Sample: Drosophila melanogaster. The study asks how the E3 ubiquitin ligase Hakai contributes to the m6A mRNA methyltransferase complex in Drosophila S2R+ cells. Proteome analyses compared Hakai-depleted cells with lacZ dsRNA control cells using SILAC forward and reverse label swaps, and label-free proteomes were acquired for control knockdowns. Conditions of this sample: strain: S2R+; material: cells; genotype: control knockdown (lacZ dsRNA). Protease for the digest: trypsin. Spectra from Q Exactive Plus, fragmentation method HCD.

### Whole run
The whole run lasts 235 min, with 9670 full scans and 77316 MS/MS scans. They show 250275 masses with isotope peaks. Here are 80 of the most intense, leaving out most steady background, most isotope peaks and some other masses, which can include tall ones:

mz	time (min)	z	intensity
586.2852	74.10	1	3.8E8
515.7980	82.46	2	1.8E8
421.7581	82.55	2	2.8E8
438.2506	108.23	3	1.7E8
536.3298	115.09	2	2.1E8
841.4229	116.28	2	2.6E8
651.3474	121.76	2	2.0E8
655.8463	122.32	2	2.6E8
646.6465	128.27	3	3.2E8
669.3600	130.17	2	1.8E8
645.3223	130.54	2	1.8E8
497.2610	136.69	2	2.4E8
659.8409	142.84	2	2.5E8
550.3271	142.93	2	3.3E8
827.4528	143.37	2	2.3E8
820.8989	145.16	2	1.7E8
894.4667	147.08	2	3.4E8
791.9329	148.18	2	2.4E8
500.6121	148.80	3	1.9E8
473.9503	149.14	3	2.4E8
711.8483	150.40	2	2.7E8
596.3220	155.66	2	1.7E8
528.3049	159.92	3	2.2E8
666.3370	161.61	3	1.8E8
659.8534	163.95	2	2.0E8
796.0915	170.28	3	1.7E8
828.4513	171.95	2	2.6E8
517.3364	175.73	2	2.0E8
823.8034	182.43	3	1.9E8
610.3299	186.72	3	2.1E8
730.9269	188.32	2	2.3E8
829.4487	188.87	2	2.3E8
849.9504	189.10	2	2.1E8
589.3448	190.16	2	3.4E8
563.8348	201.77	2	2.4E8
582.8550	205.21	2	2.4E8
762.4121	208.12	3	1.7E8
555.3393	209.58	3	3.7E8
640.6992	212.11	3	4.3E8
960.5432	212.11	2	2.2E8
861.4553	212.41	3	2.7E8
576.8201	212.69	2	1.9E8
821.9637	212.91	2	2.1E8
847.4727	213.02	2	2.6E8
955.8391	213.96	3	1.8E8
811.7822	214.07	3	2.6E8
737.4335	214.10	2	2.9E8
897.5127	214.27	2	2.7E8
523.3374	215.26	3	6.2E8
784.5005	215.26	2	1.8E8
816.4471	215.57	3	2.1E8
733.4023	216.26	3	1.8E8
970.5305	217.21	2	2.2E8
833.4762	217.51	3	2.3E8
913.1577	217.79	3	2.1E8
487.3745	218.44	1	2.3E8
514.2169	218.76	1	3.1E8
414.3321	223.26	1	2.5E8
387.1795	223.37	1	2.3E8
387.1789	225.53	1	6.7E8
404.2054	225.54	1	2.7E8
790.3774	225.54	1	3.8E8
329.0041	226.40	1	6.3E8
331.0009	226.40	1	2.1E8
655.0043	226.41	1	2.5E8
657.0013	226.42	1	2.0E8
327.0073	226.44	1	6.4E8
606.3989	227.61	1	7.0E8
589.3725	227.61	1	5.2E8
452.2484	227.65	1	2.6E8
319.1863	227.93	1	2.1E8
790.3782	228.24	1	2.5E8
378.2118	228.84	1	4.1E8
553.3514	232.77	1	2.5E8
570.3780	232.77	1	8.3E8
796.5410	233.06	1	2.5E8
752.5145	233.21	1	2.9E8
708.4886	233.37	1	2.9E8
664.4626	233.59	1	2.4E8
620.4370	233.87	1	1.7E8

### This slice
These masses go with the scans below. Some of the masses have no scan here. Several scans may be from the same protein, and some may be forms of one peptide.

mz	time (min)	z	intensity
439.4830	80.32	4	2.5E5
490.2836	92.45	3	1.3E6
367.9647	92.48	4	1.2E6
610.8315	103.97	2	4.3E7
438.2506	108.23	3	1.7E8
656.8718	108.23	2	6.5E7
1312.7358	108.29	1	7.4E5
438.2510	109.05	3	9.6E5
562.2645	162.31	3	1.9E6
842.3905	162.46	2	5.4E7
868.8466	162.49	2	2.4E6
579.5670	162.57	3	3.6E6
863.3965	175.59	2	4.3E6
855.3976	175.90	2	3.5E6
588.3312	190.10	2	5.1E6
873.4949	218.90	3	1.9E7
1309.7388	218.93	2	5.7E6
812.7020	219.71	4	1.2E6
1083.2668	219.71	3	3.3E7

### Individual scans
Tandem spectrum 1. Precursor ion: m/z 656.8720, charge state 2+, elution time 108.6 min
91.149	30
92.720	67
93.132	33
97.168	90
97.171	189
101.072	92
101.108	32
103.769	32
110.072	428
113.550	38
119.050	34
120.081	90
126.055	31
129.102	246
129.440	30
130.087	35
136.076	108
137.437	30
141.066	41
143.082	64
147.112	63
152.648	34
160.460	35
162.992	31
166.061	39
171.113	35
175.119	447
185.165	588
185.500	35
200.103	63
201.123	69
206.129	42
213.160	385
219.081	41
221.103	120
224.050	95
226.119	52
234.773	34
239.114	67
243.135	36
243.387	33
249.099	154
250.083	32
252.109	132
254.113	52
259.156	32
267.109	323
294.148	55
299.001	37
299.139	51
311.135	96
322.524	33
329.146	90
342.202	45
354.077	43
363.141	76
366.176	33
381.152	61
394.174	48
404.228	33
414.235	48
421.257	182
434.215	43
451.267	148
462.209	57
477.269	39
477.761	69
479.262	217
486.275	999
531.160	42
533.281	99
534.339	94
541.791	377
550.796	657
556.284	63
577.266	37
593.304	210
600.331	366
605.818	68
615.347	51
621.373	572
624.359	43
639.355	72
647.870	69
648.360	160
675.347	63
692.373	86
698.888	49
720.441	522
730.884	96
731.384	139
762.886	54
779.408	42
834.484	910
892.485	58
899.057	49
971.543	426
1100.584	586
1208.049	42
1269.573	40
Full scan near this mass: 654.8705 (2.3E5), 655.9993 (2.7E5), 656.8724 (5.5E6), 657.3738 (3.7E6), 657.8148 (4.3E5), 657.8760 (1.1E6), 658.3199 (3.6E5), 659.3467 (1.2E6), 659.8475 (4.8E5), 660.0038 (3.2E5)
Fragment matches: immonium H = 110.072 | immonium F = 120.081 | y_1 = 175.119 | a_2 = 185.165 | int(SI) = 201.123 | b_2 = 213.160 | int(EH-CO) = 239.114 | int(EH-H2O) = 249.099 | int(HN) = 252.109 | int(EH) = 267.109 | b_3 = 342.202 | int(EHN-H2O) = 363.141 | int(VEH) = 366.176 | int(EHN) = 381.152 | y_3-NH3 = 404.228 | int(NVSI) = 414.235 | y_3 = 421.257 | a_4 = 451.267 | y_8-H2O(2+) = 477.269 | y_8-NH3(2+) = 477.761 | b_4 = 479.262 | y_8(2+) = 486.275 | y_4 = 534.339 | y_9-H2O(2+) = 541.791 | y_9(2+) = 550.796 | b_5 = 593.304 | y_10(2+) = 600.331 | y_5 = 621.373 | precursor-H2O(2+) = 647.870 | precursor-NH3(2+) = 648.360 | b_6-NH3 = 675.347 | b_6 = 692.373 | y_6 = 720.441 | b_7 = 779.408 | y_7 = 834.484 | b_8 = 892.485 | y_8 = 971.543 | y_9 = 1100.584
Assignment: LVEHNVSIFVR
Match probability: 0.99
Other possibilities: n/a
Source protein: ATP-citrate synthase (Acly, Q7KN85)

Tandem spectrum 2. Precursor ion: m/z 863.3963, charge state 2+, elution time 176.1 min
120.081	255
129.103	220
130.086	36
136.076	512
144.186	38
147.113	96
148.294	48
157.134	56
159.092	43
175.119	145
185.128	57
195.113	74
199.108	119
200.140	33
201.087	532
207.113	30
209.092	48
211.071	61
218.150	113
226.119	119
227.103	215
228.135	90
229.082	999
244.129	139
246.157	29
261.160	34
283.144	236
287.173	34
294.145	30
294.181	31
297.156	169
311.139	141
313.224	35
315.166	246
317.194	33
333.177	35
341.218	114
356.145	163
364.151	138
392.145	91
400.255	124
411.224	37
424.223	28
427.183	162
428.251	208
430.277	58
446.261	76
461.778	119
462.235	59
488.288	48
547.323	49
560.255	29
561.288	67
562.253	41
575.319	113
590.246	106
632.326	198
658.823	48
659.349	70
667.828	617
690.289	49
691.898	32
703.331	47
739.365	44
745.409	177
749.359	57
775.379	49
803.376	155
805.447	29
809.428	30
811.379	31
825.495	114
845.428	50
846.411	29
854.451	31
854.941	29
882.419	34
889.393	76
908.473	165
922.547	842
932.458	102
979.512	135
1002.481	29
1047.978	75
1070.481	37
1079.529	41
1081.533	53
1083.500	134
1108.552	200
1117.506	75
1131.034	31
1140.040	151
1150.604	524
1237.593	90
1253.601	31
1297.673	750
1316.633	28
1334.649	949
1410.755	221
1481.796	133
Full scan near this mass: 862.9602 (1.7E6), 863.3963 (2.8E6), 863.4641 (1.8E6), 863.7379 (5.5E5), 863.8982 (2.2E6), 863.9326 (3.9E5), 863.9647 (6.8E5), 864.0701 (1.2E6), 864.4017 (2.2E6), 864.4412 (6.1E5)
Fragment matches: y_1-H2O = 129.103 | y_1-NH3 = 130.086 | immonium Y = 136.076 | y_1 = 147.113 | int(IA-CO) = 157.134 | int(IA) = 185.128 | int(PE-CO) = 199.108 | y_2-H2O = 200.140 | a_2 = 201.087 | int(PE-H2O) = 209.092 | b_2-H2O = 211.071 | y_2 = 218.150 | int(PE) = 227.103 | b_2 = 229.082 | y_3-H2O = 315.166 | y_3 = 333.177 | int(PEE) = 356.145 | a_3 = 364.151 | b_3 = 392.145 | int(PEEA) = 427.183 | y_4-H2O = 428.251 | y_4 = 446.261 | y_5 = 561.288 | int(PEEAY) = 590.246 | y_6 = 632.326 | y_12-H2O(2+) = 658.823 | y_12(2+) = 667.828 | int(PEEAYI) = 703.331 | y_7 = 745.409 | y_13(2+) = 749.359 | y_8 = 908.473 | y_9 = 979.512 | y_10 = 1108.552 | y_11 = 1237.593 | y_12-H2O = 1316.633 | y_12 = 1334.649
Assignment: [Acetyl]-DAYPEEAYIADLDAK
Match probability: 0.75
Other possibilities: n/a
Source protein: ATP-citrate synthase (Acly, Q7KN85), if the peptide is right

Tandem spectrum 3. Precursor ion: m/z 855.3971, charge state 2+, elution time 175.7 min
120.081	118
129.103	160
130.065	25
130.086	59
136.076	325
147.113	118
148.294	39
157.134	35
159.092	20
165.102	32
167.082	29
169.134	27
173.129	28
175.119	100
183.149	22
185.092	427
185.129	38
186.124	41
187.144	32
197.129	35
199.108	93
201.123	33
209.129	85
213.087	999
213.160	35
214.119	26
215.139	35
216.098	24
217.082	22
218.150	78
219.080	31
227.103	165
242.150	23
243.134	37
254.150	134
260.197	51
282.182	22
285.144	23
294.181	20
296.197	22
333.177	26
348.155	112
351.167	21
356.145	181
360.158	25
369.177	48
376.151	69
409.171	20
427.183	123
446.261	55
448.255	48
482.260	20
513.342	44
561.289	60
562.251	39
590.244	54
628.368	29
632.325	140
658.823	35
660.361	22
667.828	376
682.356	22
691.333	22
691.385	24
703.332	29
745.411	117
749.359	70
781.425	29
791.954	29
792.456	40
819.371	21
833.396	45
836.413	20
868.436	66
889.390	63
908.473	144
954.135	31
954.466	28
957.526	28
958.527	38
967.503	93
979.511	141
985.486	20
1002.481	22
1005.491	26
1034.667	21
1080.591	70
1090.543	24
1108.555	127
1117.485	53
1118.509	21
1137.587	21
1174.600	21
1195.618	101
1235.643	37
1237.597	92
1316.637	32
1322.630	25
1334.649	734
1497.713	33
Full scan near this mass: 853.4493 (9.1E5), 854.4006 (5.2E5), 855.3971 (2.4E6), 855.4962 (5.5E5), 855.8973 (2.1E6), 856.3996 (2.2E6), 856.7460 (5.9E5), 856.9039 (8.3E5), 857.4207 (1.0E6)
Fragment matches: y_1-H2O = 129.103 | y_1-NH3 = 130.086 | immonium Y = 136.076 | y_1 = 147.113 | int(IA-CO) = 157.134 | a_2 = 185.092 | int(IA) = 185.129 | int(PE-CO) = 199.108 | y_2-NH3 = 201.123 | b_2 = 213.087 | y_2 = 218.150 | int(PE) = 227.103 | y_3 = 333.177 | a_3 = 348.155 | int(PEE) = 356.145 | b_3 = 376.151 | int(PEEA) = 427.183 | y_4 = 446.261 | y_5 = 561.289 | int(PEEAY) = 590.244 | y_6 = 632.325 | y_12-H2O(2+) = 658.823 | y_12(2+) = 667.828 | int(PEEAYI) = 703.332 | y_7 = 745.411 | y_13(2+) = 749.359 | y_8 = 908.473 | y_9 = 979.511 | y_10-H2O = 1090.543 | y_10 = 1108.555 | y_11 = 1237.597 | y_12-H2O = 1316.637 | y_12 = 1334.649 | y_13 = 1497.713
Assignment: [Delta:H(2)C(2)]-DAYPEEAYIADLDAK
Match probability: 0.85
Other possibilities: n/a
Source protein: ATP-citrate synthase (Acly, Q7KN85)

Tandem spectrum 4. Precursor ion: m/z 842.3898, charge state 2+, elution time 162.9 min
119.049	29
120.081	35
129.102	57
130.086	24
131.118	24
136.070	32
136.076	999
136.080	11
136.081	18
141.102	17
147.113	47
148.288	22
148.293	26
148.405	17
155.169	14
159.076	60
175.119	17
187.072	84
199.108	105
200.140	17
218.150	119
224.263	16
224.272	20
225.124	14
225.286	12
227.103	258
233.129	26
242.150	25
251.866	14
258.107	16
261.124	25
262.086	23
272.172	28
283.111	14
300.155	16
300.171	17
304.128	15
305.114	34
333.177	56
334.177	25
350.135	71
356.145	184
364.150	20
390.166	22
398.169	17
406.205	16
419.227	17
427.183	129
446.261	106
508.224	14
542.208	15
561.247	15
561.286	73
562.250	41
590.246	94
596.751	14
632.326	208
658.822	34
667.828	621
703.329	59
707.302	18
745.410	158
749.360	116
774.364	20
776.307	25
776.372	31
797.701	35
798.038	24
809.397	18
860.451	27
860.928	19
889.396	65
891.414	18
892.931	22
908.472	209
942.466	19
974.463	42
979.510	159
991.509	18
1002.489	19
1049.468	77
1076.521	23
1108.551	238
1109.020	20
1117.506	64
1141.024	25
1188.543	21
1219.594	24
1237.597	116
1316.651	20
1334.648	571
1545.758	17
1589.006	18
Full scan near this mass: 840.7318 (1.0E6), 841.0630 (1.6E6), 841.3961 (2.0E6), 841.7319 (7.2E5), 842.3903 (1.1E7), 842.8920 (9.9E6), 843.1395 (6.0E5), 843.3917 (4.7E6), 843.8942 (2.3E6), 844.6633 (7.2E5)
Relative to scan 3, the neutral mass is about 26.01 Da lighter. Recurring here: that scan's y_7, y_8, y_9, y_10, y_11, y_12, y_12(2+) and y_13(2+). Moved by the same mass: that scan's b_2 to 187.072, b_3 to 350.135.
Fragment matches: y_1-H2O = 129.102 | y_1-NH3 = 130.086 | immonium Y = 136.076 | y_1 = 147.113 | a_2 = 159.076 | b_2 = 187.072 | int(PE-CO) = 199.108 | y_2-H2O = 200.140 | y_2 = 218.150 | int(PE) = 227.103 | int(YP-CO) = 233.129 | int(YP) = 261.124 | int(IAD) = 300.155 | y_3 = 333.177 | b_3 = 350.135 | int(PEE) = 356.145 | int(EAY) = 364.150 | int(YPE) = 390.166 | int(AYIA) = 419.227 | int(PEEA) = 427.183 | y_4 = 446.261 | y_5 = 561.286 | int(PEEAY) = 590.246 | y_6 = 632.326 | y_12-H2O(2+) = 658.822 | y_12(2+) = 667.828 | int(PEEAYI) = 703.329 | y_7 = 745.410 | y_13(2+) = 749.360 | b_7 = 776.307 | y_14-NH3(2+) = 776.372 | y_8 = 908.472 | y_9 = 979.510 | y_10 = 1108.551 | y_11-H2O = 1219.594 | y_11 = 1237.597 | y_12 = 1334.648
Assignment: DAYPEEAYIADLDAK
Match probability: 0.99
Other possibilities: n/a
Source protein: ATP-citrate synthase (Acly, Q7KN85)

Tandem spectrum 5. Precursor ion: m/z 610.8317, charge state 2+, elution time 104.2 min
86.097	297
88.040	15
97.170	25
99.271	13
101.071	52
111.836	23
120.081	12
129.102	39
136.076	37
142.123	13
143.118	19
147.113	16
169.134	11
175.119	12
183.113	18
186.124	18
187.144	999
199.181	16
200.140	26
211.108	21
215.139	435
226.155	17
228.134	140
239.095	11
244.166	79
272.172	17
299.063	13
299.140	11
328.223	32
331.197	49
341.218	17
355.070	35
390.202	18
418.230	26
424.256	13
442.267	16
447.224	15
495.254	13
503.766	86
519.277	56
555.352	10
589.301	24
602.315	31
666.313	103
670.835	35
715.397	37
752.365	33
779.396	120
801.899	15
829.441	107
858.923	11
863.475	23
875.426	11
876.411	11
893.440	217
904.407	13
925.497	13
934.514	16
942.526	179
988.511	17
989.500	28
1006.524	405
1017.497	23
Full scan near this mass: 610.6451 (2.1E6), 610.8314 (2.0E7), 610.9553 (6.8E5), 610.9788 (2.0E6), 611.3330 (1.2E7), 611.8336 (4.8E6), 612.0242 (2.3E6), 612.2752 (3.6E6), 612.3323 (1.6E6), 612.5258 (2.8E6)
Fragment matches: immonium L/I = 86.097 | y_1-H2O = 129.102 | y_1 = 147.113 | a_2 = 187.144 | int(LN-CO) = 200.140 | b_2 = 215.139 | y_2-H2O = 226.155 | int(LN) = 228.134 | y_2 = 244.166 | b_3 = 328.223 | y_3 = 331.197 | int(ILN) = 341.218 | y_7(2+) = 390.202 | y_4 = 418.230 | b_4-H2O = 424.256 | b_4 = 442.267 | y_8(2+) = 447.224 | y_9-NH3(2+) = 495.254 | y_9(2+) = 503.766 | y_5 = 519.277 | b_5 = 555.352 | precursor-NH3(2+) = 602.315 | y_6 = 666.313 | y_7-CH4SO = 715.397 | y_7 = 779.396 | y_8-CH4SO = 829.441 | y_8-H2O = 875.426 | y_8-NH3 = 876.411 | y_8 = 893.440 | y_9-CH4SO = 942.526 | y_9-H2O = 988.511 | y_9-NH3 = 989.500 | y_9 = 1006.524
Assignment: TILNLM[Oxidation]TSSPK
Match probability: 0.99
Other possibilities: n/a
Source protein: ATP-citrate synthase (Acly, Q7KN85)

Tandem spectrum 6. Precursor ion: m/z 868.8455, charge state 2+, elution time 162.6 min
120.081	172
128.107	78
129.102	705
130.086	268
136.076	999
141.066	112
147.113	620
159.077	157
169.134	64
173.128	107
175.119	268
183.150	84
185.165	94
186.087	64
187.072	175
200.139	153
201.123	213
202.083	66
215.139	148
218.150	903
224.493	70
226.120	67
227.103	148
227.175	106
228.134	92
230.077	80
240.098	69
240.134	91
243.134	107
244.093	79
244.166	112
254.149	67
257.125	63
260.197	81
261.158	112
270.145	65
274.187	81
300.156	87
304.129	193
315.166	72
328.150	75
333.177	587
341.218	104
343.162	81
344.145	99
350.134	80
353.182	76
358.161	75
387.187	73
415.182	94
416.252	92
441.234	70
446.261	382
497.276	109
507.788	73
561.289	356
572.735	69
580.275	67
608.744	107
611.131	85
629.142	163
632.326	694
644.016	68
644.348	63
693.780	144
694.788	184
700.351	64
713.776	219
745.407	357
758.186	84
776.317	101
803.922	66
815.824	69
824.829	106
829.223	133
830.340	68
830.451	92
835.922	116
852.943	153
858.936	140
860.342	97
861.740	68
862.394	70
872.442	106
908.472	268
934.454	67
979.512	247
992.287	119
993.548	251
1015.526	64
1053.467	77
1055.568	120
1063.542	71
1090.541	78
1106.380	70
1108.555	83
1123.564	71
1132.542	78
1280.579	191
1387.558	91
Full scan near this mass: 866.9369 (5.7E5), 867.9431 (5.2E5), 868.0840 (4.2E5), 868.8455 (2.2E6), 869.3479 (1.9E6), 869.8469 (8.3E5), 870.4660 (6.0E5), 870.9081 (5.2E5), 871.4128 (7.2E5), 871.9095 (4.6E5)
Relative to scan 4, this peptide measures about 52.91 Da heavier. Recurring here: that scan's y_3, y_4, y_5, y_6, y_7, y_8, y_9 and y_10. Shifted by that mass: that scan's b_7 to 829.223, y_12 to 1387.558.
Fragment matches: y_1-H2O = 129.102 | y_1-NH3 = 130.086 | immonium Y = 136.076 | y_1 = 147.113 | a_2 = 159.077 | b_2 = 187.072 | y_2-H2O = 200.139 | y_2-NH3 = 201.123 | y_2 = 218.150 | int(IAD) = 300.156 | y_3-H2O = 315.166 | y_3 = 333.177 | int(DLD) = 344.145 | b_3 = 350.134 | int(ADLD) = 415.182 | y_4 = 446.261 | y_5 = 561.289 | b_5-H2O = 611.131 | b_5 = 629.142 | y_6 = 632.326 | y_7 = 745.407 | b_6 = 758.186 | b_7 = 829.223 | precursor-NH3(2+) = 860.342 | y_8 = 908.472 | y_9 = 979.512 | b_8 = 992.287 | y_10-H2O = 1090.541 | y_10 = 1108.555 | y_12 = 1387.558
Assignment: DAYPEEAYIADLDAK + an iron(III) ion in place of three protons (+52.911 Da) (site open)
Match probability: 0.90
Other possibilities: n/a
Source protein: ATP-citrate synthase (Acly, Q7KN85)

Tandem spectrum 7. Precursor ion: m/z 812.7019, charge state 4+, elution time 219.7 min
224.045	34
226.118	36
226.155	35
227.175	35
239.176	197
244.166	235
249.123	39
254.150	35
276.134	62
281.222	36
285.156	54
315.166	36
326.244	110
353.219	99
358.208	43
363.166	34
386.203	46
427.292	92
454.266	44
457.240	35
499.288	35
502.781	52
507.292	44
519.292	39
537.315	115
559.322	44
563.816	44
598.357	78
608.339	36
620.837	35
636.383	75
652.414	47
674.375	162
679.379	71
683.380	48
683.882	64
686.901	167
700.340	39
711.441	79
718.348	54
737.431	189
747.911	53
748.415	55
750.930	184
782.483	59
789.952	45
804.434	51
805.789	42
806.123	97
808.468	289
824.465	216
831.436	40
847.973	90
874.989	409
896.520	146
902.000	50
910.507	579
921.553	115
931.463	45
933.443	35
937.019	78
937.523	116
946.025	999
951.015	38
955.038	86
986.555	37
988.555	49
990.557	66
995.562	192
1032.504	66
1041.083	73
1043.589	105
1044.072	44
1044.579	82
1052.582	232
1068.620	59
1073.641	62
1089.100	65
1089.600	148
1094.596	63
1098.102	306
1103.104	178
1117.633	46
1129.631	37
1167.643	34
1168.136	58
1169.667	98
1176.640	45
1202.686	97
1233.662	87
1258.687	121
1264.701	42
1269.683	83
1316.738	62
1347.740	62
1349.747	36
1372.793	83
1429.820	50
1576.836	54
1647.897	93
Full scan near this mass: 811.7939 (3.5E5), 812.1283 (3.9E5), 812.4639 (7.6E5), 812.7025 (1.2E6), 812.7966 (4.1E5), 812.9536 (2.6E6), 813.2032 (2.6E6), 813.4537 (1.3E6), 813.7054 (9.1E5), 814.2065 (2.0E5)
Fragment matches: int(QP) = 226.118 | y_2-H2O = 226.155 | int(LI) = 227.175 | y_2 = 244.166 | int(FT) = 249.123 | int(FQ) = 276.134 | int(NVA) = 285.156 | int(TNV) = 315.166 | b_3 = 326.244 | int(NFT) = 363.166 | int(TNVA) = 386.203 | b_4 = 427.292 | y_4 = 519.292 | b_7 = 598.357 | y_12(2+) = 686.901 | b_8 = 711.441 | y_13(2+) = 750.930 | b_9 = 782.483 | y_6 = 804.434 | y_14(2+) = 824.465 | y_15(2+) = 874.989 | b_10 = 896.520 | y_16-NH3(2+) = 902.000 | y_16(2+) = 910.507 | y_17-H2O(2+) = 937.019 | y_17-H2O(2+) isotope = 937.523 | y_17(2+) = 946.025 | y_18-H2O(2+) = 986.555 | y_8 = 988.555 | y_18(2+) = 995.562 | b_11 = 1043.589 | y_19-NH3(2+) = 1044.072 | y_19-NH3(2+) isotope = 1044.579 | y_19(2+) = 1052.582 | y_9 = 1089.600 | y_20-NH3(2+) = 1094.596 | y_20(2+) = 1103.104 | y_21-H2O(2+) = 1167.643 | y_21-NH3(2+) = 1168.136 | y_21(2+) = 1176.640 | y_10 = 1202.686 | y_22(2+) = 1233.662 | b_13 = 1258.687 | y_12 = 1372.793
Assignment: VLITGGGIANFTNVAATFQGIITALREFQPK
Match probability: 0.99
Other possibilities: n/a
Source protein: ATP-citrate synthase (Acly, Q7KN85)

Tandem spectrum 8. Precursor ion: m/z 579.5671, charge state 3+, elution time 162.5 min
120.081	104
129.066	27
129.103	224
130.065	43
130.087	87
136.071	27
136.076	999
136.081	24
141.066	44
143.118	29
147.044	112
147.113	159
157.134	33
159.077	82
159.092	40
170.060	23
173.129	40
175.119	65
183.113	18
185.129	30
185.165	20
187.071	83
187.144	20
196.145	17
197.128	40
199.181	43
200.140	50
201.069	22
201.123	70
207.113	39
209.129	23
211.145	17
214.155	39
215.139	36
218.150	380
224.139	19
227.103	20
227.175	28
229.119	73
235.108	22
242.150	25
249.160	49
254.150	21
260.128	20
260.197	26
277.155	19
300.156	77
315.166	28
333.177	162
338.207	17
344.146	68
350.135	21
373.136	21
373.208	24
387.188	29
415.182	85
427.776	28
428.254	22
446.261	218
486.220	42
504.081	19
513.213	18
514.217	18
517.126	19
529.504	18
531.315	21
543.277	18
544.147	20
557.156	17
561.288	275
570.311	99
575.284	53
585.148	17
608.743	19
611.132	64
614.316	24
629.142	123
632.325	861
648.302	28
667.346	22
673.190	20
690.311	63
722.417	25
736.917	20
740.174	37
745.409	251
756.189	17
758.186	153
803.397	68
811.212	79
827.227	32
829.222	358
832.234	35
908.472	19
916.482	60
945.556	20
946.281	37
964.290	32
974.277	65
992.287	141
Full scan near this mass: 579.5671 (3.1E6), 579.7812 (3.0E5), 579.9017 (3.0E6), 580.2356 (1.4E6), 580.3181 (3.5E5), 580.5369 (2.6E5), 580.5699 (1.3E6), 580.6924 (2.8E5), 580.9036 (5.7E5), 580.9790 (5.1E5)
Same neutral mass as scan 6, in a different charge state and at about the same time. The peaks in common include that scan's y_1, y_2, y_3, y_4, y_5, y_6, y_7 and y_8.
Fragment matches: y_1-H2O = 129.103 | y_1-NH3 = 130.087 | immonium Y = 136.076 | y_1 = 147.113 | int(IA-CO) = 157.134 | a_2 = 159.077 | int(IA) = 185.129 | b_2 = 187.071 | y_2-H2O = 200.140 | y_2-NH3 = 201.123 | int(AY-CO) = 207.113 | y_2 = 218.150 | int(DL) = 229.119 | int(AY) = 235.108 | int(YI-CO) = 249.160 | int(YI) = 277.155 | int(IAD) = 300.156 | y_3-H2O = 315.166 | y_3 = 333.177 | int(DLD) = 344.146 | b_3 = 350.135 | y_7(2+) = 373.208 | int(ADLD) = 415.182 | y_4-H2O = 428.254 | y_4 = 446.261 | y_5-H2O = 543.277 | y_5 = 561.288 | b_5-H2O = 611.132 | y_6-H2O = 614.316 | b_5 = 629.142 | y_6 = 632.325 | b_6-H2O = 740.174 | y_7 = 745.409 | b_6 = 758.186 | b_7-H2O = 811.212 | b_7 = 829.222 | y_8 = 908.472 | a_8 = 964.290 | b_8-H2O = 974.277 | b_8 = 992.287
Assignment: DAYPEEAYIADLDAK with an iron(III) ion in place of three protons (+52.911 Da); the site is not settled
Match probability: 0.90
Other possibilities: n/a
Source protein: ATP-citrate synthase (Acly, Q7KN85)

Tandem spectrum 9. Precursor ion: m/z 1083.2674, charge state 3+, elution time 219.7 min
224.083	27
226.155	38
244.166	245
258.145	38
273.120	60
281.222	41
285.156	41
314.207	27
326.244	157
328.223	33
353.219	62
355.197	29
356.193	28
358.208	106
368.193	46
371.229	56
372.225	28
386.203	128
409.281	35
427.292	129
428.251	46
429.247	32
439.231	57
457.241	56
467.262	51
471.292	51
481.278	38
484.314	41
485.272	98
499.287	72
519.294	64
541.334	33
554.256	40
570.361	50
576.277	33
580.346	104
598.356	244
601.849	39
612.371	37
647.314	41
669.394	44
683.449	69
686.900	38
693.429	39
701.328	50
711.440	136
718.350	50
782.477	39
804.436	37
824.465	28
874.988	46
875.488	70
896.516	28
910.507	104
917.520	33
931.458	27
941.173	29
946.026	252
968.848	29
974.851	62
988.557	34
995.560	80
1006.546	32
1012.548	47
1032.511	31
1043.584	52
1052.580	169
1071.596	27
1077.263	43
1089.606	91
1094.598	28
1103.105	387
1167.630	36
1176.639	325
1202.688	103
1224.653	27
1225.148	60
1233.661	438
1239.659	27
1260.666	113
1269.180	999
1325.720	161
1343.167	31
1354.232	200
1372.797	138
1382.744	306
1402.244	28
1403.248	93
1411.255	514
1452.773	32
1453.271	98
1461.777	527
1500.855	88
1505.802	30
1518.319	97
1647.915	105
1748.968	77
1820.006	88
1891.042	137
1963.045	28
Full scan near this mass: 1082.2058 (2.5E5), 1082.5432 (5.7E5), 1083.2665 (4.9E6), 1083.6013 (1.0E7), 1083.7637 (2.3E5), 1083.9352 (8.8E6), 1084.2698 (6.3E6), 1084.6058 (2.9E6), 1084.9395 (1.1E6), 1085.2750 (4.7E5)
Same neutral mass as scan 7, in a different charge state and at about the same time. Recurring here: that scan's y_15(2+), y_16(2+), y_17(2+), y_18(2+), y_19(2+), y_20(2+), y_21(2+) and y_22(2+).
Fragment matches: y_2-H2O = 226.155 | y_2 = 244.166 | int(TGGG) = 273.120 | int(NVA) = 285.156 | b_3 = 326.244 | int(LIT) = 328.223 | y_3-NH3 = 355.197 | int(GIAN) = 356.193 | y_3 = 372.225 | int(TNVA) = 386.203 | b_4-H2O = 409.281 | b_4 = 427.292 | b_5 = 484.314 | y_4 = 519.294 | b_6 = 541.334 | a_7 = 570.361 | b_7-H2O = 580.346 | b_7 = 598.356 | y_10(2+) = 601.849 | a_8 = 683.449 | y_12(2+) = 686.900 | b_8-H2O = 693.429 | b_8 = 711.440 | b_9 = 782.477 | y_6 = 804.436 | y_14(2+) = 824.465 | y_15(2+) = 874.988 | y_15(2+) isotope = 875.488 | b_10 = 896.516 | y_16(2+) = 910.507 | y_7 = 917.520 | y_17(2+) = 946.026 | y_28(3+) = 974.851 | y_8 = 988.557 | y_18(2+) = 995.560 | y_29(3+) = 1012.548 | b_11 = 1043.584 | y_19(2+) = 1052.580 | y_9-H2O = 1071.596 | precursor-H2O(3+) = 1077.263 | y_9 = 1089.606 | y_20-NH3(2+) = 1094.598 | y_20(2+) = 1103.105 | y_21-H2O(2+) = 1167.630 | y_21(2+) = 1176.639 | y_10 = 1202.688 | y_22-H2O(2+) = 1224.653 | y_22-NH3(2+) = 1225.148 | y_22(2+) = 1233.661 | y_23-NH3(2+) = 1260.666 | y_23(2+) = 1269.180 | y_24(2+) = 1325.720 | y_25(2+) = 1354.232 | y_12 = 1372.797 | y_26(2+) = 1382.744 | y_27-H2O(2+) = 1402.244 | y_27(2+) = 1411.255 | y_28-H2O(2+) = 1452.773 | y_28-NH3(2+) = 1453.271 | y_28(2+) = 1461.777 | y_13 = 1500.855 | y_29(2+) = 1518.319 | y_14 = 1647.915 | y_15 = 1748.968 | y_16 = 1820.006 | y_17 = 1891.042
Assignment: VLITGGGIANFTNVAATFQGIITALREFQPK
Match probability: 0.99
Other possibilities: n/a
Source protein: ATP-citrate synthase (Acly, Q7KN85)

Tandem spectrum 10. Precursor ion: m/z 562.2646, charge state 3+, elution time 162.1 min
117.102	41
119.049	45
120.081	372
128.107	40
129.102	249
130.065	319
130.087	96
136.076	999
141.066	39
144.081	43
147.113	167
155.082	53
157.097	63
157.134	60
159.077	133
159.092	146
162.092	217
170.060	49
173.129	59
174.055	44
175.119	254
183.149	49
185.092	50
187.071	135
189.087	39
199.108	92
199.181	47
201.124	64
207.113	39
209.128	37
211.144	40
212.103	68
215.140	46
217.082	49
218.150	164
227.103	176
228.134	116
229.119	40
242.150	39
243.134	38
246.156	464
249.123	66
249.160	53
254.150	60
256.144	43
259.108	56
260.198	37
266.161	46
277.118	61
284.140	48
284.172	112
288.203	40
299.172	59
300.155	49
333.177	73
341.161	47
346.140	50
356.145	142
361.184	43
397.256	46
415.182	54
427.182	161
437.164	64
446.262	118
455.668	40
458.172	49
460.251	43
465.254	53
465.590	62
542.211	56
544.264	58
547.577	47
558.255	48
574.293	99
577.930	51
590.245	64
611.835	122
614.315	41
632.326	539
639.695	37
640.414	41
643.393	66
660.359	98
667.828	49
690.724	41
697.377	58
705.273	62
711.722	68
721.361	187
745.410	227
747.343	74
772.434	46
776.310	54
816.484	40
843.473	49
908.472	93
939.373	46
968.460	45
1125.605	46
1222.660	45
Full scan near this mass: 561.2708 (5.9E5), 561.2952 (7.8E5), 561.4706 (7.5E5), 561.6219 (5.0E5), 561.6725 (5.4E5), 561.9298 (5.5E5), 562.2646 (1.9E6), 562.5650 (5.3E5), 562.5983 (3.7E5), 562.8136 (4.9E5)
Fragment matches: y_1-H2O = 129.102 | y_1-NH3 = 130.087 | immonium Y = 136.076 | y_1 = 147.113 | a_2 = 159.077 | b_2 = 187.071 | y_2-NH3 = 201.124 | y_2 = 218.150 | int(IAD) = 300.155 | y_3 = 333.177 | int(PEE) = 356.145 | int(ADLD) = 415.182 | int(PEEA) = 427.182 | y_4 = 446.262 | y_5-NH3 = 544.264 | int(PEEAY) = 590.245 | y_6-H2O = 614.315 | y_6 = 632.326 | y_12(2+) = 667.828 | b_6 = 705.273 | y_7 = 745.410 | b_7 = 776.310 | y_8 = 908.472 | b_8 = 939.373
Assignment: DAYPEEAYIADLDAK at M+1
Match probability: 0.99
Other possibilities: n/a
Source protein: ATP-citrate synthase (Acly, Q7KN85)

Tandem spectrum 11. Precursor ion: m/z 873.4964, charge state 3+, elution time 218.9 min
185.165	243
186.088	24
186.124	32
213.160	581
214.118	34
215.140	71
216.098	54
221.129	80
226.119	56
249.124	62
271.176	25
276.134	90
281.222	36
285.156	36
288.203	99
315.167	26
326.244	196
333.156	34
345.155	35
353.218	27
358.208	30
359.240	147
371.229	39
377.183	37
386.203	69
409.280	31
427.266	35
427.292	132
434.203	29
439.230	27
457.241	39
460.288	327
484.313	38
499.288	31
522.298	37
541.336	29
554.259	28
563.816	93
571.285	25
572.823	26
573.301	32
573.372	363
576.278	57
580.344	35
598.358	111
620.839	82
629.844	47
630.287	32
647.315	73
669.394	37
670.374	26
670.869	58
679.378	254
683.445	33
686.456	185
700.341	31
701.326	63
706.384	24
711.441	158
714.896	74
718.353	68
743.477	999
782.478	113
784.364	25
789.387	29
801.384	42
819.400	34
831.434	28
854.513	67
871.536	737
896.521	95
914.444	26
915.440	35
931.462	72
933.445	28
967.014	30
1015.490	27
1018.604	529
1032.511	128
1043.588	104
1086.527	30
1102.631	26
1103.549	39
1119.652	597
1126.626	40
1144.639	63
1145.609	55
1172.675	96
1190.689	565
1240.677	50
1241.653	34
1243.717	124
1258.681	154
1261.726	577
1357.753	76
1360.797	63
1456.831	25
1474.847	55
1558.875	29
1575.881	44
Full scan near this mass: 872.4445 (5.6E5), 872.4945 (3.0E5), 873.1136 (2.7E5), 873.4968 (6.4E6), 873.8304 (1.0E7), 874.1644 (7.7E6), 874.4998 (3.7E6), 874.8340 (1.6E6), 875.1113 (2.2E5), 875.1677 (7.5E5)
Relative to scan 7, the neutral mass is about 629.31 Da lighter. The peaks in common include scan 7's b_3, b_4, b_7, b_8, b_9, b_10, b_11 and b_13. Shifted by that mass: scan 7's y_8 to 359.240 (y_3 here), y_9 to 460.288 (y_4 here), y_10 to 573.372 (y_5 here), y_12 to 743.477 (y_7 here).
Fragment matches: a_2 = 185.165 | int(AN) = 186.088 | int(NV-CO) = 186.124 | b_2 = 213.160 | int(NV) = 214.118 | int(IT) = 215.140 | int(TN) = 216.098 | int(FT-CO) = 221.129 | int(FT) = 249.124 | y_2-NH3 = 271.176 | int(FQ) = 276.134 | int(NVA) = 285.156 | y_2 = 288.203 | int(TNV) = 315.167 | b_3 = 326.244 | int(ANF) = 333.156 | y_3 = 359.240 | int(TFQ) = 377.183 | int(TNVA) = 386.203 | b_4-H2O = 409.280 | y_8-H2O(2+) = 427.266 | b_4 = 427.292 | int(ANFT) = 434.203 | y_4 = 460.288 | b_5 = 484.313 | b_6 = 541.336 | y_5 = 573.372 | b_7-H2O = 580.344 | b_7 = 598.358 | a_8 = 683.445 | y_6 = 686.456 | b_8 = 711.441 | y_7 = 743.477 | b_9 = 782.478 | y_8-NH3 = 854.513 | y_8 = 871.536 | b_10 = 896.521 | y_9 = 1018.604 | b_11 = 1043.588 | y_10-NH3 = 1102.631 | y_10 = 1119.652 | b_12-H2O = 1126.626 | b_12 = 1144.639 | y_11-H2O = 1172.675 | y_11 = 1190.689 | b_13-H2O = 1240.677 | b_13-NH3 = 1241.653 | y_12-H2O = 1243.717 | b_13 = 1258.681 | y_12 = 1261.726 | b_14 = 1357.753 | y_13 = 1360.797 | y_14-H2O = 1456.831 | y_14 = 1474.847 | y_15 = 1575.881
Assignment: VLITGGGIANFTNVAATFQGIITALR
Match probability: 0.99
Other possibilities: n/a
Source protein: ATP-citrate synthase (Acly, Q7KN85)

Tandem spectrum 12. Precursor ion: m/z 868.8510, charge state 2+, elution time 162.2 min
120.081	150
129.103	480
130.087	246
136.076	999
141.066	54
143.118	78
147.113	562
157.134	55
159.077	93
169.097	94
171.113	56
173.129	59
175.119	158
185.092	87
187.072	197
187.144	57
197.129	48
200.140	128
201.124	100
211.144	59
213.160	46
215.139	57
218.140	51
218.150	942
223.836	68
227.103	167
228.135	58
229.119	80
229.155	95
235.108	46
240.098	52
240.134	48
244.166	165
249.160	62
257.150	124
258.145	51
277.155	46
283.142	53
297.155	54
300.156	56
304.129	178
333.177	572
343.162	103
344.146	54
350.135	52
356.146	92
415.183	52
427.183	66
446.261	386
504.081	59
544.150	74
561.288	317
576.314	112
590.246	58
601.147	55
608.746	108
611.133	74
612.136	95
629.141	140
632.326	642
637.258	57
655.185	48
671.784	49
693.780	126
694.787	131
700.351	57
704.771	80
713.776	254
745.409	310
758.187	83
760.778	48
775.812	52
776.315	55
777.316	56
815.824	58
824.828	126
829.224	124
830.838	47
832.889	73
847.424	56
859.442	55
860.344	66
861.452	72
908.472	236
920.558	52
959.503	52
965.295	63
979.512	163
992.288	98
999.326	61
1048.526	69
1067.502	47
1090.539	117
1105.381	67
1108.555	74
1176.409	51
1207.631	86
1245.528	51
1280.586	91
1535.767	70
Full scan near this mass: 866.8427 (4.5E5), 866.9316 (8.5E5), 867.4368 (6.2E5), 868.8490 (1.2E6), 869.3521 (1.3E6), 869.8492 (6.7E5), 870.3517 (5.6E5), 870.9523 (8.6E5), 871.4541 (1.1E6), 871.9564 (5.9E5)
The same neutral mass as scan 8, at another charge and at about the same time. Shared peaks include scan 8's y_1, y_2, y_3, y_4, y_5, y_6, y_7 and y_8.
Fragment matches: y_1-H2O = 129.103 | y_1-NH3 = 130.087 | immonium Y = 136.076 | y_1 = 147.113 | a_2 = 159.077 | b_2 = 187.072 | y_2-H2O = 200.140 | y_2-NH3 = 201.124 | y_2 = 218.150 | int(DL) = 229.119 | int(AY) = 235.108 | int(YI-CO) = 249.160 | int(YI) = 277.155 | int(IAD) = 300.156 | y_3 = 333.177 | int(DLD) = 344.146 | b_3 = 350.135 | int(ADLD) = 415.183 | y_4 = 446.261 | y_5 = 561.288 | a_5 = 601.147 | b_5-H2O = 611.133 | b_5 = 629.141 | y_6 = 632.326 | y_7 = 745.409 | b_6 = 758.187 | y_13(2+) = 775.812 | y_13(2+) isotope = 776.315 | b_7 = 829.224 | y_8 = 908.472 | y_9 = 979.512 | b_8 = 992.288 | y_10-H2O = 1090.539 | y_10 = 1108.555 | b_10 = 1176.409
Assignment: DAYPEEAYIADLDAK, carrying an iron(III) ion in place of three protons (+52.911 Da) at an undetermined site
Match probability: 0.90
Other possibilities: n/a
Source protein: ATP-citrate synthase (Acly, Q7KN85)

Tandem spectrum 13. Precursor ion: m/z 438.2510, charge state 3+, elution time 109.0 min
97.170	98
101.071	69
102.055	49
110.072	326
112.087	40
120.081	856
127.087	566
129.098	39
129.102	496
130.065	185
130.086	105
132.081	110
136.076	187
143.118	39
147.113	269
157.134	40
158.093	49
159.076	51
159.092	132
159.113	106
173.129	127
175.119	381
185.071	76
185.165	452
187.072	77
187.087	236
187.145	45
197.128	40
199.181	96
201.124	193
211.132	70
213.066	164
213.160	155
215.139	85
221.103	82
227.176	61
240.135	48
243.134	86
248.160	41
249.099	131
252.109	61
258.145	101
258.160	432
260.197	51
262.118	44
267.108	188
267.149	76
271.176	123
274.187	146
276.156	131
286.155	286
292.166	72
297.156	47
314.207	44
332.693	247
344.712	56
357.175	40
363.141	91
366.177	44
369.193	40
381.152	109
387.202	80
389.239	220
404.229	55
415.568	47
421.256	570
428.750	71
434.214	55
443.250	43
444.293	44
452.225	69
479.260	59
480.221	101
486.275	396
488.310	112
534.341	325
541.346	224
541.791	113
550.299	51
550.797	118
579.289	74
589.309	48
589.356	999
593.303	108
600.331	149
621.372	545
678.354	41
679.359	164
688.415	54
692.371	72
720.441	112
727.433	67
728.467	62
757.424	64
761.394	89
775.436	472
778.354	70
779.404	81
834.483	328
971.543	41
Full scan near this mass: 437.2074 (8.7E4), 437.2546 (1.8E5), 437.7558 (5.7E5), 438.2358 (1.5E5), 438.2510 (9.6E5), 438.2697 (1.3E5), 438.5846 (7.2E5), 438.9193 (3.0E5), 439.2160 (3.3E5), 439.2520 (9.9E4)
Same neutral mass as scan 1, at another charge and at about the same time. The peaks in common include scan 1's y_4, y_5, y_6, y_7, y_8, y_8(2+), y_9(2+) and y_10(2+).
Fragment matches: immonium E = 102.055 | immonium H = 110.072 | immonium R-NH3 = 112.087 | immonium F = 120.081 | y_1-NH3 = 158.093 | y_1 = 175.119 | a_2 = 185.165 | y_3(2+) = 211.132 | b_2 = 213.160 | b_4(2+) = 240.135 | y_2 = 274.187 | b_5(2+) = 297.156 | a_3 = 314.207 | int(EHN-H2O) = 363.141 | int(VEH) = 366.177 | int(EHN) = 381.152 | y_3-NH3 = 404.229 | y_3 = 421.256 | b_4 = 479.260 | int(VEHN) = 480.221 | y_8(2+) = 486.275 | y_4 = 534.341 | y_9-H2O(2+) = 541.791 | y_9(2+) = 550.797 | b_5 = 593.303 | y_10(2+) = 600.331 | y_5 = 621.372 | b_6 = 692.371 | y_6 = 720.441 | b_7-H2O = 761.394 | b_7 = 779.404 | y_7 = 834.483 | y_8 = 971.543
Assignment: LVEHNVSIFVR
Match probability: 0.99
Other possibilities: n/a
Source protein: ATP-citrate synthase (Acly, Q7KN85)

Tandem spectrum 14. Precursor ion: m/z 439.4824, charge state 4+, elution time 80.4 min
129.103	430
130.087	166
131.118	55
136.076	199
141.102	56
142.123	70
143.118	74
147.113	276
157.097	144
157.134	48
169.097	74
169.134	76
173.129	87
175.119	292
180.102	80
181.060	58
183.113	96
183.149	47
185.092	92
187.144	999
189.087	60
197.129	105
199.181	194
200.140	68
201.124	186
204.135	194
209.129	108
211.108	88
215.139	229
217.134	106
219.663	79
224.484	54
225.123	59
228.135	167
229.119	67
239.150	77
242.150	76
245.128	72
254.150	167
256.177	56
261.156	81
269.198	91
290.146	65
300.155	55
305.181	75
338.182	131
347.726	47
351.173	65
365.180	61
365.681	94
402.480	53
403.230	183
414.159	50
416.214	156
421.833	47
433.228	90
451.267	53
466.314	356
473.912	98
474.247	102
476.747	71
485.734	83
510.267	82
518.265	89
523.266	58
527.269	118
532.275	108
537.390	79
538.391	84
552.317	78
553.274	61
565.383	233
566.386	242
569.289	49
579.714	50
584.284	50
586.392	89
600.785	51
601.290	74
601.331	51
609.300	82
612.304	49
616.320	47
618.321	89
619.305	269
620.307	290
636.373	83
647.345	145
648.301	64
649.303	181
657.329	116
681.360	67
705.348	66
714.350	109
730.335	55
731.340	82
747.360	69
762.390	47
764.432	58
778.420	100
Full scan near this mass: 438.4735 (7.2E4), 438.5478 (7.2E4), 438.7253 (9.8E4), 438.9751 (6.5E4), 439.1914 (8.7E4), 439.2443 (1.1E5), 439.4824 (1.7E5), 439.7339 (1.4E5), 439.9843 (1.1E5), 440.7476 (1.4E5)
Against scan 5, this peptide measures about 534.25 Da heavier. Recurring here: that scan's b_2 and y_1. Shifted by that mass, divided by the ion's charge: scan 5's y_2 to 778.420 (y_7 here), y_7(2+) to 657.329 (y_12(2+) here), y_8(2+) to 714.350 (y_13(2+) here).
Fragment matches: y_1-H2O = 129.103 | y_1-NH3 = 130.087 | y_1 = 147.113 | y_5(3+) = 185.092 | a_2 = 187.144 | b_2-H2O = 197.129 | y_2 = 204.135 | b_2 = 215.139 | y_4 = 416.214 | y_8(2+) = 433.228 | y_9(2+) = 476.747 | y_10-H2O(2+) = 518.265 | y_10(2+) = 527.269 | y_5 = 553.274 | y_11(2+) = 600.785 | y_11(2+) isotope = 601.290 | y_12(2+) = 657.329 | y_6 = 681.360 | y_13-H2O(2+) = 705.348 | y_13(2+) = 714.350 | y_14-NH3(2+) = 762.390 | y_7 = 778.420
Assignment: TILNLM[Oxidation]TSSPKHPDGK
Match probability: 0.99
Other possibilities: n/a
Source protein: ATP-citrate synthase (Acly, Q7KN85)

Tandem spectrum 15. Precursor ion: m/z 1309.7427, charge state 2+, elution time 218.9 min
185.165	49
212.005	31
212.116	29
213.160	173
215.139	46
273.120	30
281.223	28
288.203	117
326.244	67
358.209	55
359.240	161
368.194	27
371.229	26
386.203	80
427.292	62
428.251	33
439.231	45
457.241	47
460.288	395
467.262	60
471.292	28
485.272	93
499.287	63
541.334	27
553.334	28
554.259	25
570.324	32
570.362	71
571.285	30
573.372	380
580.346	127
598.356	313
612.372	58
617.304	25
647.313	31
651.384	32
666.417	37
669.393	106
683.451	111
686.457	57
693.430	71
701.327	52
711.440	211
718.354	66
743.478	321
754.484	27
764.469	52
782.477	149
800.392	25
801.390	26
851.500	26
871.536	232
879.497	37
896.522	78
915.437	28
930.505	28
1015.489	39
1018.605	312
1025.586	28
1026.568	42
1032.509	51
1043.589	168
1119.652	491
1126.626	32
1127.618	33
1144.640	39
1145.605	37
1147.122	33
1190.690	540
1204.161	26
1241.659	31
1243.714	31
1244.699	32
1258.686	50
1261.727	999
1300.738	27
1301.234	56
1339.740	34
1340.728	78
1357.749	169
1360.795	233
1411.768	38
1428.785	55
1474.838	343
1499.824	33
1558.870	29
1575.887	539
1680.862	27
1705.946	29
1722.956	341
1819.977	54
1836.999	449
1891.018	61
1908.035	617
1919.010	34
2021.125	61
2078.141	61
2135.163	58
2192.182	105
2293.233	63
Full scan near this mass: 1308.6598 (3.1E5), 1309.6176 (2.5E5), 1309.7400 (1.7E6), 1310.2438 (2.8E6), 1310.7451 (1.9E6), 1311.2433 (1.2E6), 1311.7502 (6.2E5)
The same neutral mass as scan 11, at another charge and at about the same time. The peaks in common include that scan's y_8, y_9, y_10, y_11, y_12, y_13, y_14 and y_15.
Fragment matches: a_2 = 185.165 | b_2 = 213.160 | int(IT) = 215.139 | int(TGGG) = 273.120 | y_2 = 288.203 | b_3 = 326.244 | y_3 = 359.240 | int(TNVA) = 386.203 | b_4 = 427.292 | y_4 = 460.288 | b_6 = 541.334 | a_7 = 570.362 | y_5 = 573.372 | b_7-H2O = 580.346 | b_7 = 598.356 | y_6 = 686.457 | b_8-H2O = 693.430 | b_8 = 711.440 | y_7 = 743.478 | a_9 = 754.484 | b_9-H2O = 764.469 | b_9 = 782.477 | y_8 = 871.536 | b_10-NH3 = 879.497 | b_10 = 896.522 | y_9 = 1018.605 | b_11-H2O = 1025.586 | b_11-NH3 = 1026.568 | b_11 = 1043.589 | y_10 = 1119.652 | b_12-H2O = 1126.626 | b_12-NH3 = 1127.618 | b_12 = 1144.640 | y_23(2+) = 1147.122 | y_11 = 1190.690 | b_13-NH3 = 1241.659 | y_12-H2O = 1243.714 | y_12-NH3 = 1244.699 | b_13 = 1258.686 | y_12 = 1261.727 | precursor-H2O(2+) = 1300.738 | precursor-NH3(2+) = 1301.234 | b_14-H2O = 1339.740 | b_14-NH3 = 1340.728 | b_14 = 1357.749 | y_13 = 1360.795 | b_15-NH3 = 1411.768 | b_15 = 1428.785 | y_14 = 1474.838 | b_16 = 1499.824 | y_15-NH3 = 1558.870 | y_15 = 1575.887 | y_16 = 1722.956 | y_17-NH3 = 1819.977 | y_17 = 1836.999 | y_18-NH3 = 1891.018 | y_18 = 1908.035 | y_19 = 2021.125 | y_20 = 2078.141 | y_21 = 2135.163 | y_22 = 2192.182 | y_23 = 2293.233
Assignment: VLITGGGIANFTNVAATFQGIITALR
Match probability: 0.99
Other possibilities: n/a
Source protein: ATP-citrate synthase (Acly, Q7KN85)

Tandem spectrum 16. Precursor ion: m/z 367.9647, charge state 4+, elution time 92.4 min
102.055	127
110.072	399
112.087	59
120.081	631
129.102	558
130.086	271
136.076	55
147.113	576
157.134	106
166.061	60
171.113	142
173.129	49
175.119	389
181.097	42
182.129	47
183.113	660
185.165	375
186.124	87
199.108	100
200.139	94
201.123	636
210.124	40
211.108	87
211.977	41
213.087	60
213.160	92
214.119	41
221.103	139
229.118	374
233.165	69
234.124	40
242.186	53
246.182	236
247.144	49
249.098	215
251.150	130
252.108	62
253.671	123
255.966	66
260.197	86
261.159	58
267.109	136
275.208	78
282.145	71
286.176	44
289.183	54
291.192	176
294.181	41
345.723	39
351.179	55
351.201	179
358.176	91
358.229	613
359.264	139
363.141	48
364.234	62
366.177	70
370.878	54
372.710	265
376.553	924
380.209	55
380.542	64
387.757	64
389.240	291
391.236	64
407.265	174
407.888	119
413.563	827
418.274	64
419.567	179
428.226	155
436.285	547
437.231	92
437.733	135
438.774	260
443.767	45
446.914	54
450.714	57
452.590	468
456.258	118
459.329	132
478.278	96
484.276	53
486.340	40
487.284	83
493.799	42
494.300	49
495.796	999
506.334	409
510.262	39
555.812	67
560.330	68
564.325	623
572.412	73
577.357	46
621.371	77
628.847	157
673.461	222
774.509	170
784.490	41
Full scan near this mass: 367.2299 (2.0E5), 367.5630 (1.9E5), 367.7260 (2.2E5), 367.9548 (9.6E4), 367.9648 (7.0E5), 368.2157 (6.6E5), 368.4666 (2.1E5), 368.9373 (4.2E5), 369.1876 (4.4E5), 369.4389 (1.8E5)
Compared with scan 13, the neutral mass is about 156.10 Da heavier. Recurring here: that scan's b_2 and y_1. Moved by the same mass, divided by the ion's charge: that scan's y_3 to 577.357 (y_4 here), y_3(2+) to 289.183 (y_4(2+) here), y_8(2+) to 564.325 (y_9(2+) here), y_9(2+) to 628.847 (y_10(2+) here).
Fragment matches: immonium E = 102.055 | immonium H = 110.072 | immonium R-NH3 = 112.087 | immonium F = 120.081 | y_1 = 175.119 | a_2 = 185.165 | b_2 = 213.160 | y_4(2+) = 289.183 | y_5(2+) = 345.723 | int(HNV) = 351.179 | int(VEH) = 366.177 | y_9(3+) = 376.553 | y_6(2+) = 389.240 | y_10(3+) = 419.567 | y_7(2+) = 438.774 | y_11(3+) = 452.590 | y_8-NH3(2+) = 487.284 | y_8(2+) = 495.796 | y_9-NH3(2+) = 555.812 | y_4-NH3 = 560.330 | y_9(2+) = 564.325 | y_4 = 577.357 | y_10(2+) = 628.847
Assignment: LVEHNVSIFVRR
Match probability: 0.99
Other possibilities: n/a
Source protein: ATP-citrate synthase (Acly, Q7KN85)
Likely co-fragmented peptide: LDPTTIALKK (3+), giving y_1 = 147.113 | b_2 = 229.118 | y_2 = 275.208 | y_4 = 459.329 | y_5 = 572.412 | y_6 = 673.461 | y_7 = 774.509

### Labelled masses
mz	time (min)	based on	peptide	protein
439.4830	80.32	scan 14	TILNLM[Oxidation]TSSPKHPDGK	Acly
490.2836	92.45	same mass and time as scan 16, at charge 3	LVEHNVSIFVRR	Acly
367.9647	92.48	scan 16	LVEHNVSIFVRR	Acly
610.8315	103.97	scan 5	TILNLM[Oxidation]TSSPK	Acly
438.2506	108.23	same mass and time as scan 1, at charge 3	LVEHNVSIFVR	Acly
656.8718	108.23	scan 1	LVEHNVSIFVR	Acly
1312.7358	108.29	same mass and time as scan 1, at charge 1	LVEHNVSIFVR	Acly
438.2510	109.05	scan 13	LVEHNVSIFVR	Acly
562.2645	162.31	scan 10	DAYPEEAYIADLDAK at M+1	Acly
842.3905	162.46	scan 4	DAYPEEAYIADLDAK	Acly
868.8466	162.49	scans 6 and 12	DAYPEEAYIADLDAK with an iron(III) ion in place of three protons (+52.911 Da) (unlocalised)	Acly
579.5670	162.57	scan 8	DAYPEEAYIADLDAK and an iron(III) ion in place of three protons (+52.911 Da), position not fixed by the fragments	Acly
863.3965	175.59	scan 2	[Acetyl]-DAYPEEAYIADLDAK (uncertain)	Acly, if the peptide is right
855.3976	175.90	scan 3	[Delta:H(2)C(2)]-DAYPEEAYIADLDAK	Acly
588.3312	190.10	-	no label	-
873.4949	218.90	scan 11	VLITGGGIANFTNVAATFQGIITALR	Acly
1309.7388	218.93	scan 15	VLITGGGIANFTNVAATFQGIITALR	Acly
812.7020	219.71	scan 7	VLITGGGIANFTNVAATFQGIITALREFQPK	Acly
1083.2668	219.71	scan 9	VLITGGGIANFTNVAATFQGIITALREFQPK	Acly

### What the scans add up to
- Scans 1, 3, 4, 5, 6, 7, 8, 9, 10, 11, 12, 13, 14, 15 and 16: 7 peptides of ATP-citrate synthase (Acly, Q7KN85). These scans cover residues 246-260 and 323-381 of its 1112 residues. Scan 2 may belong here too.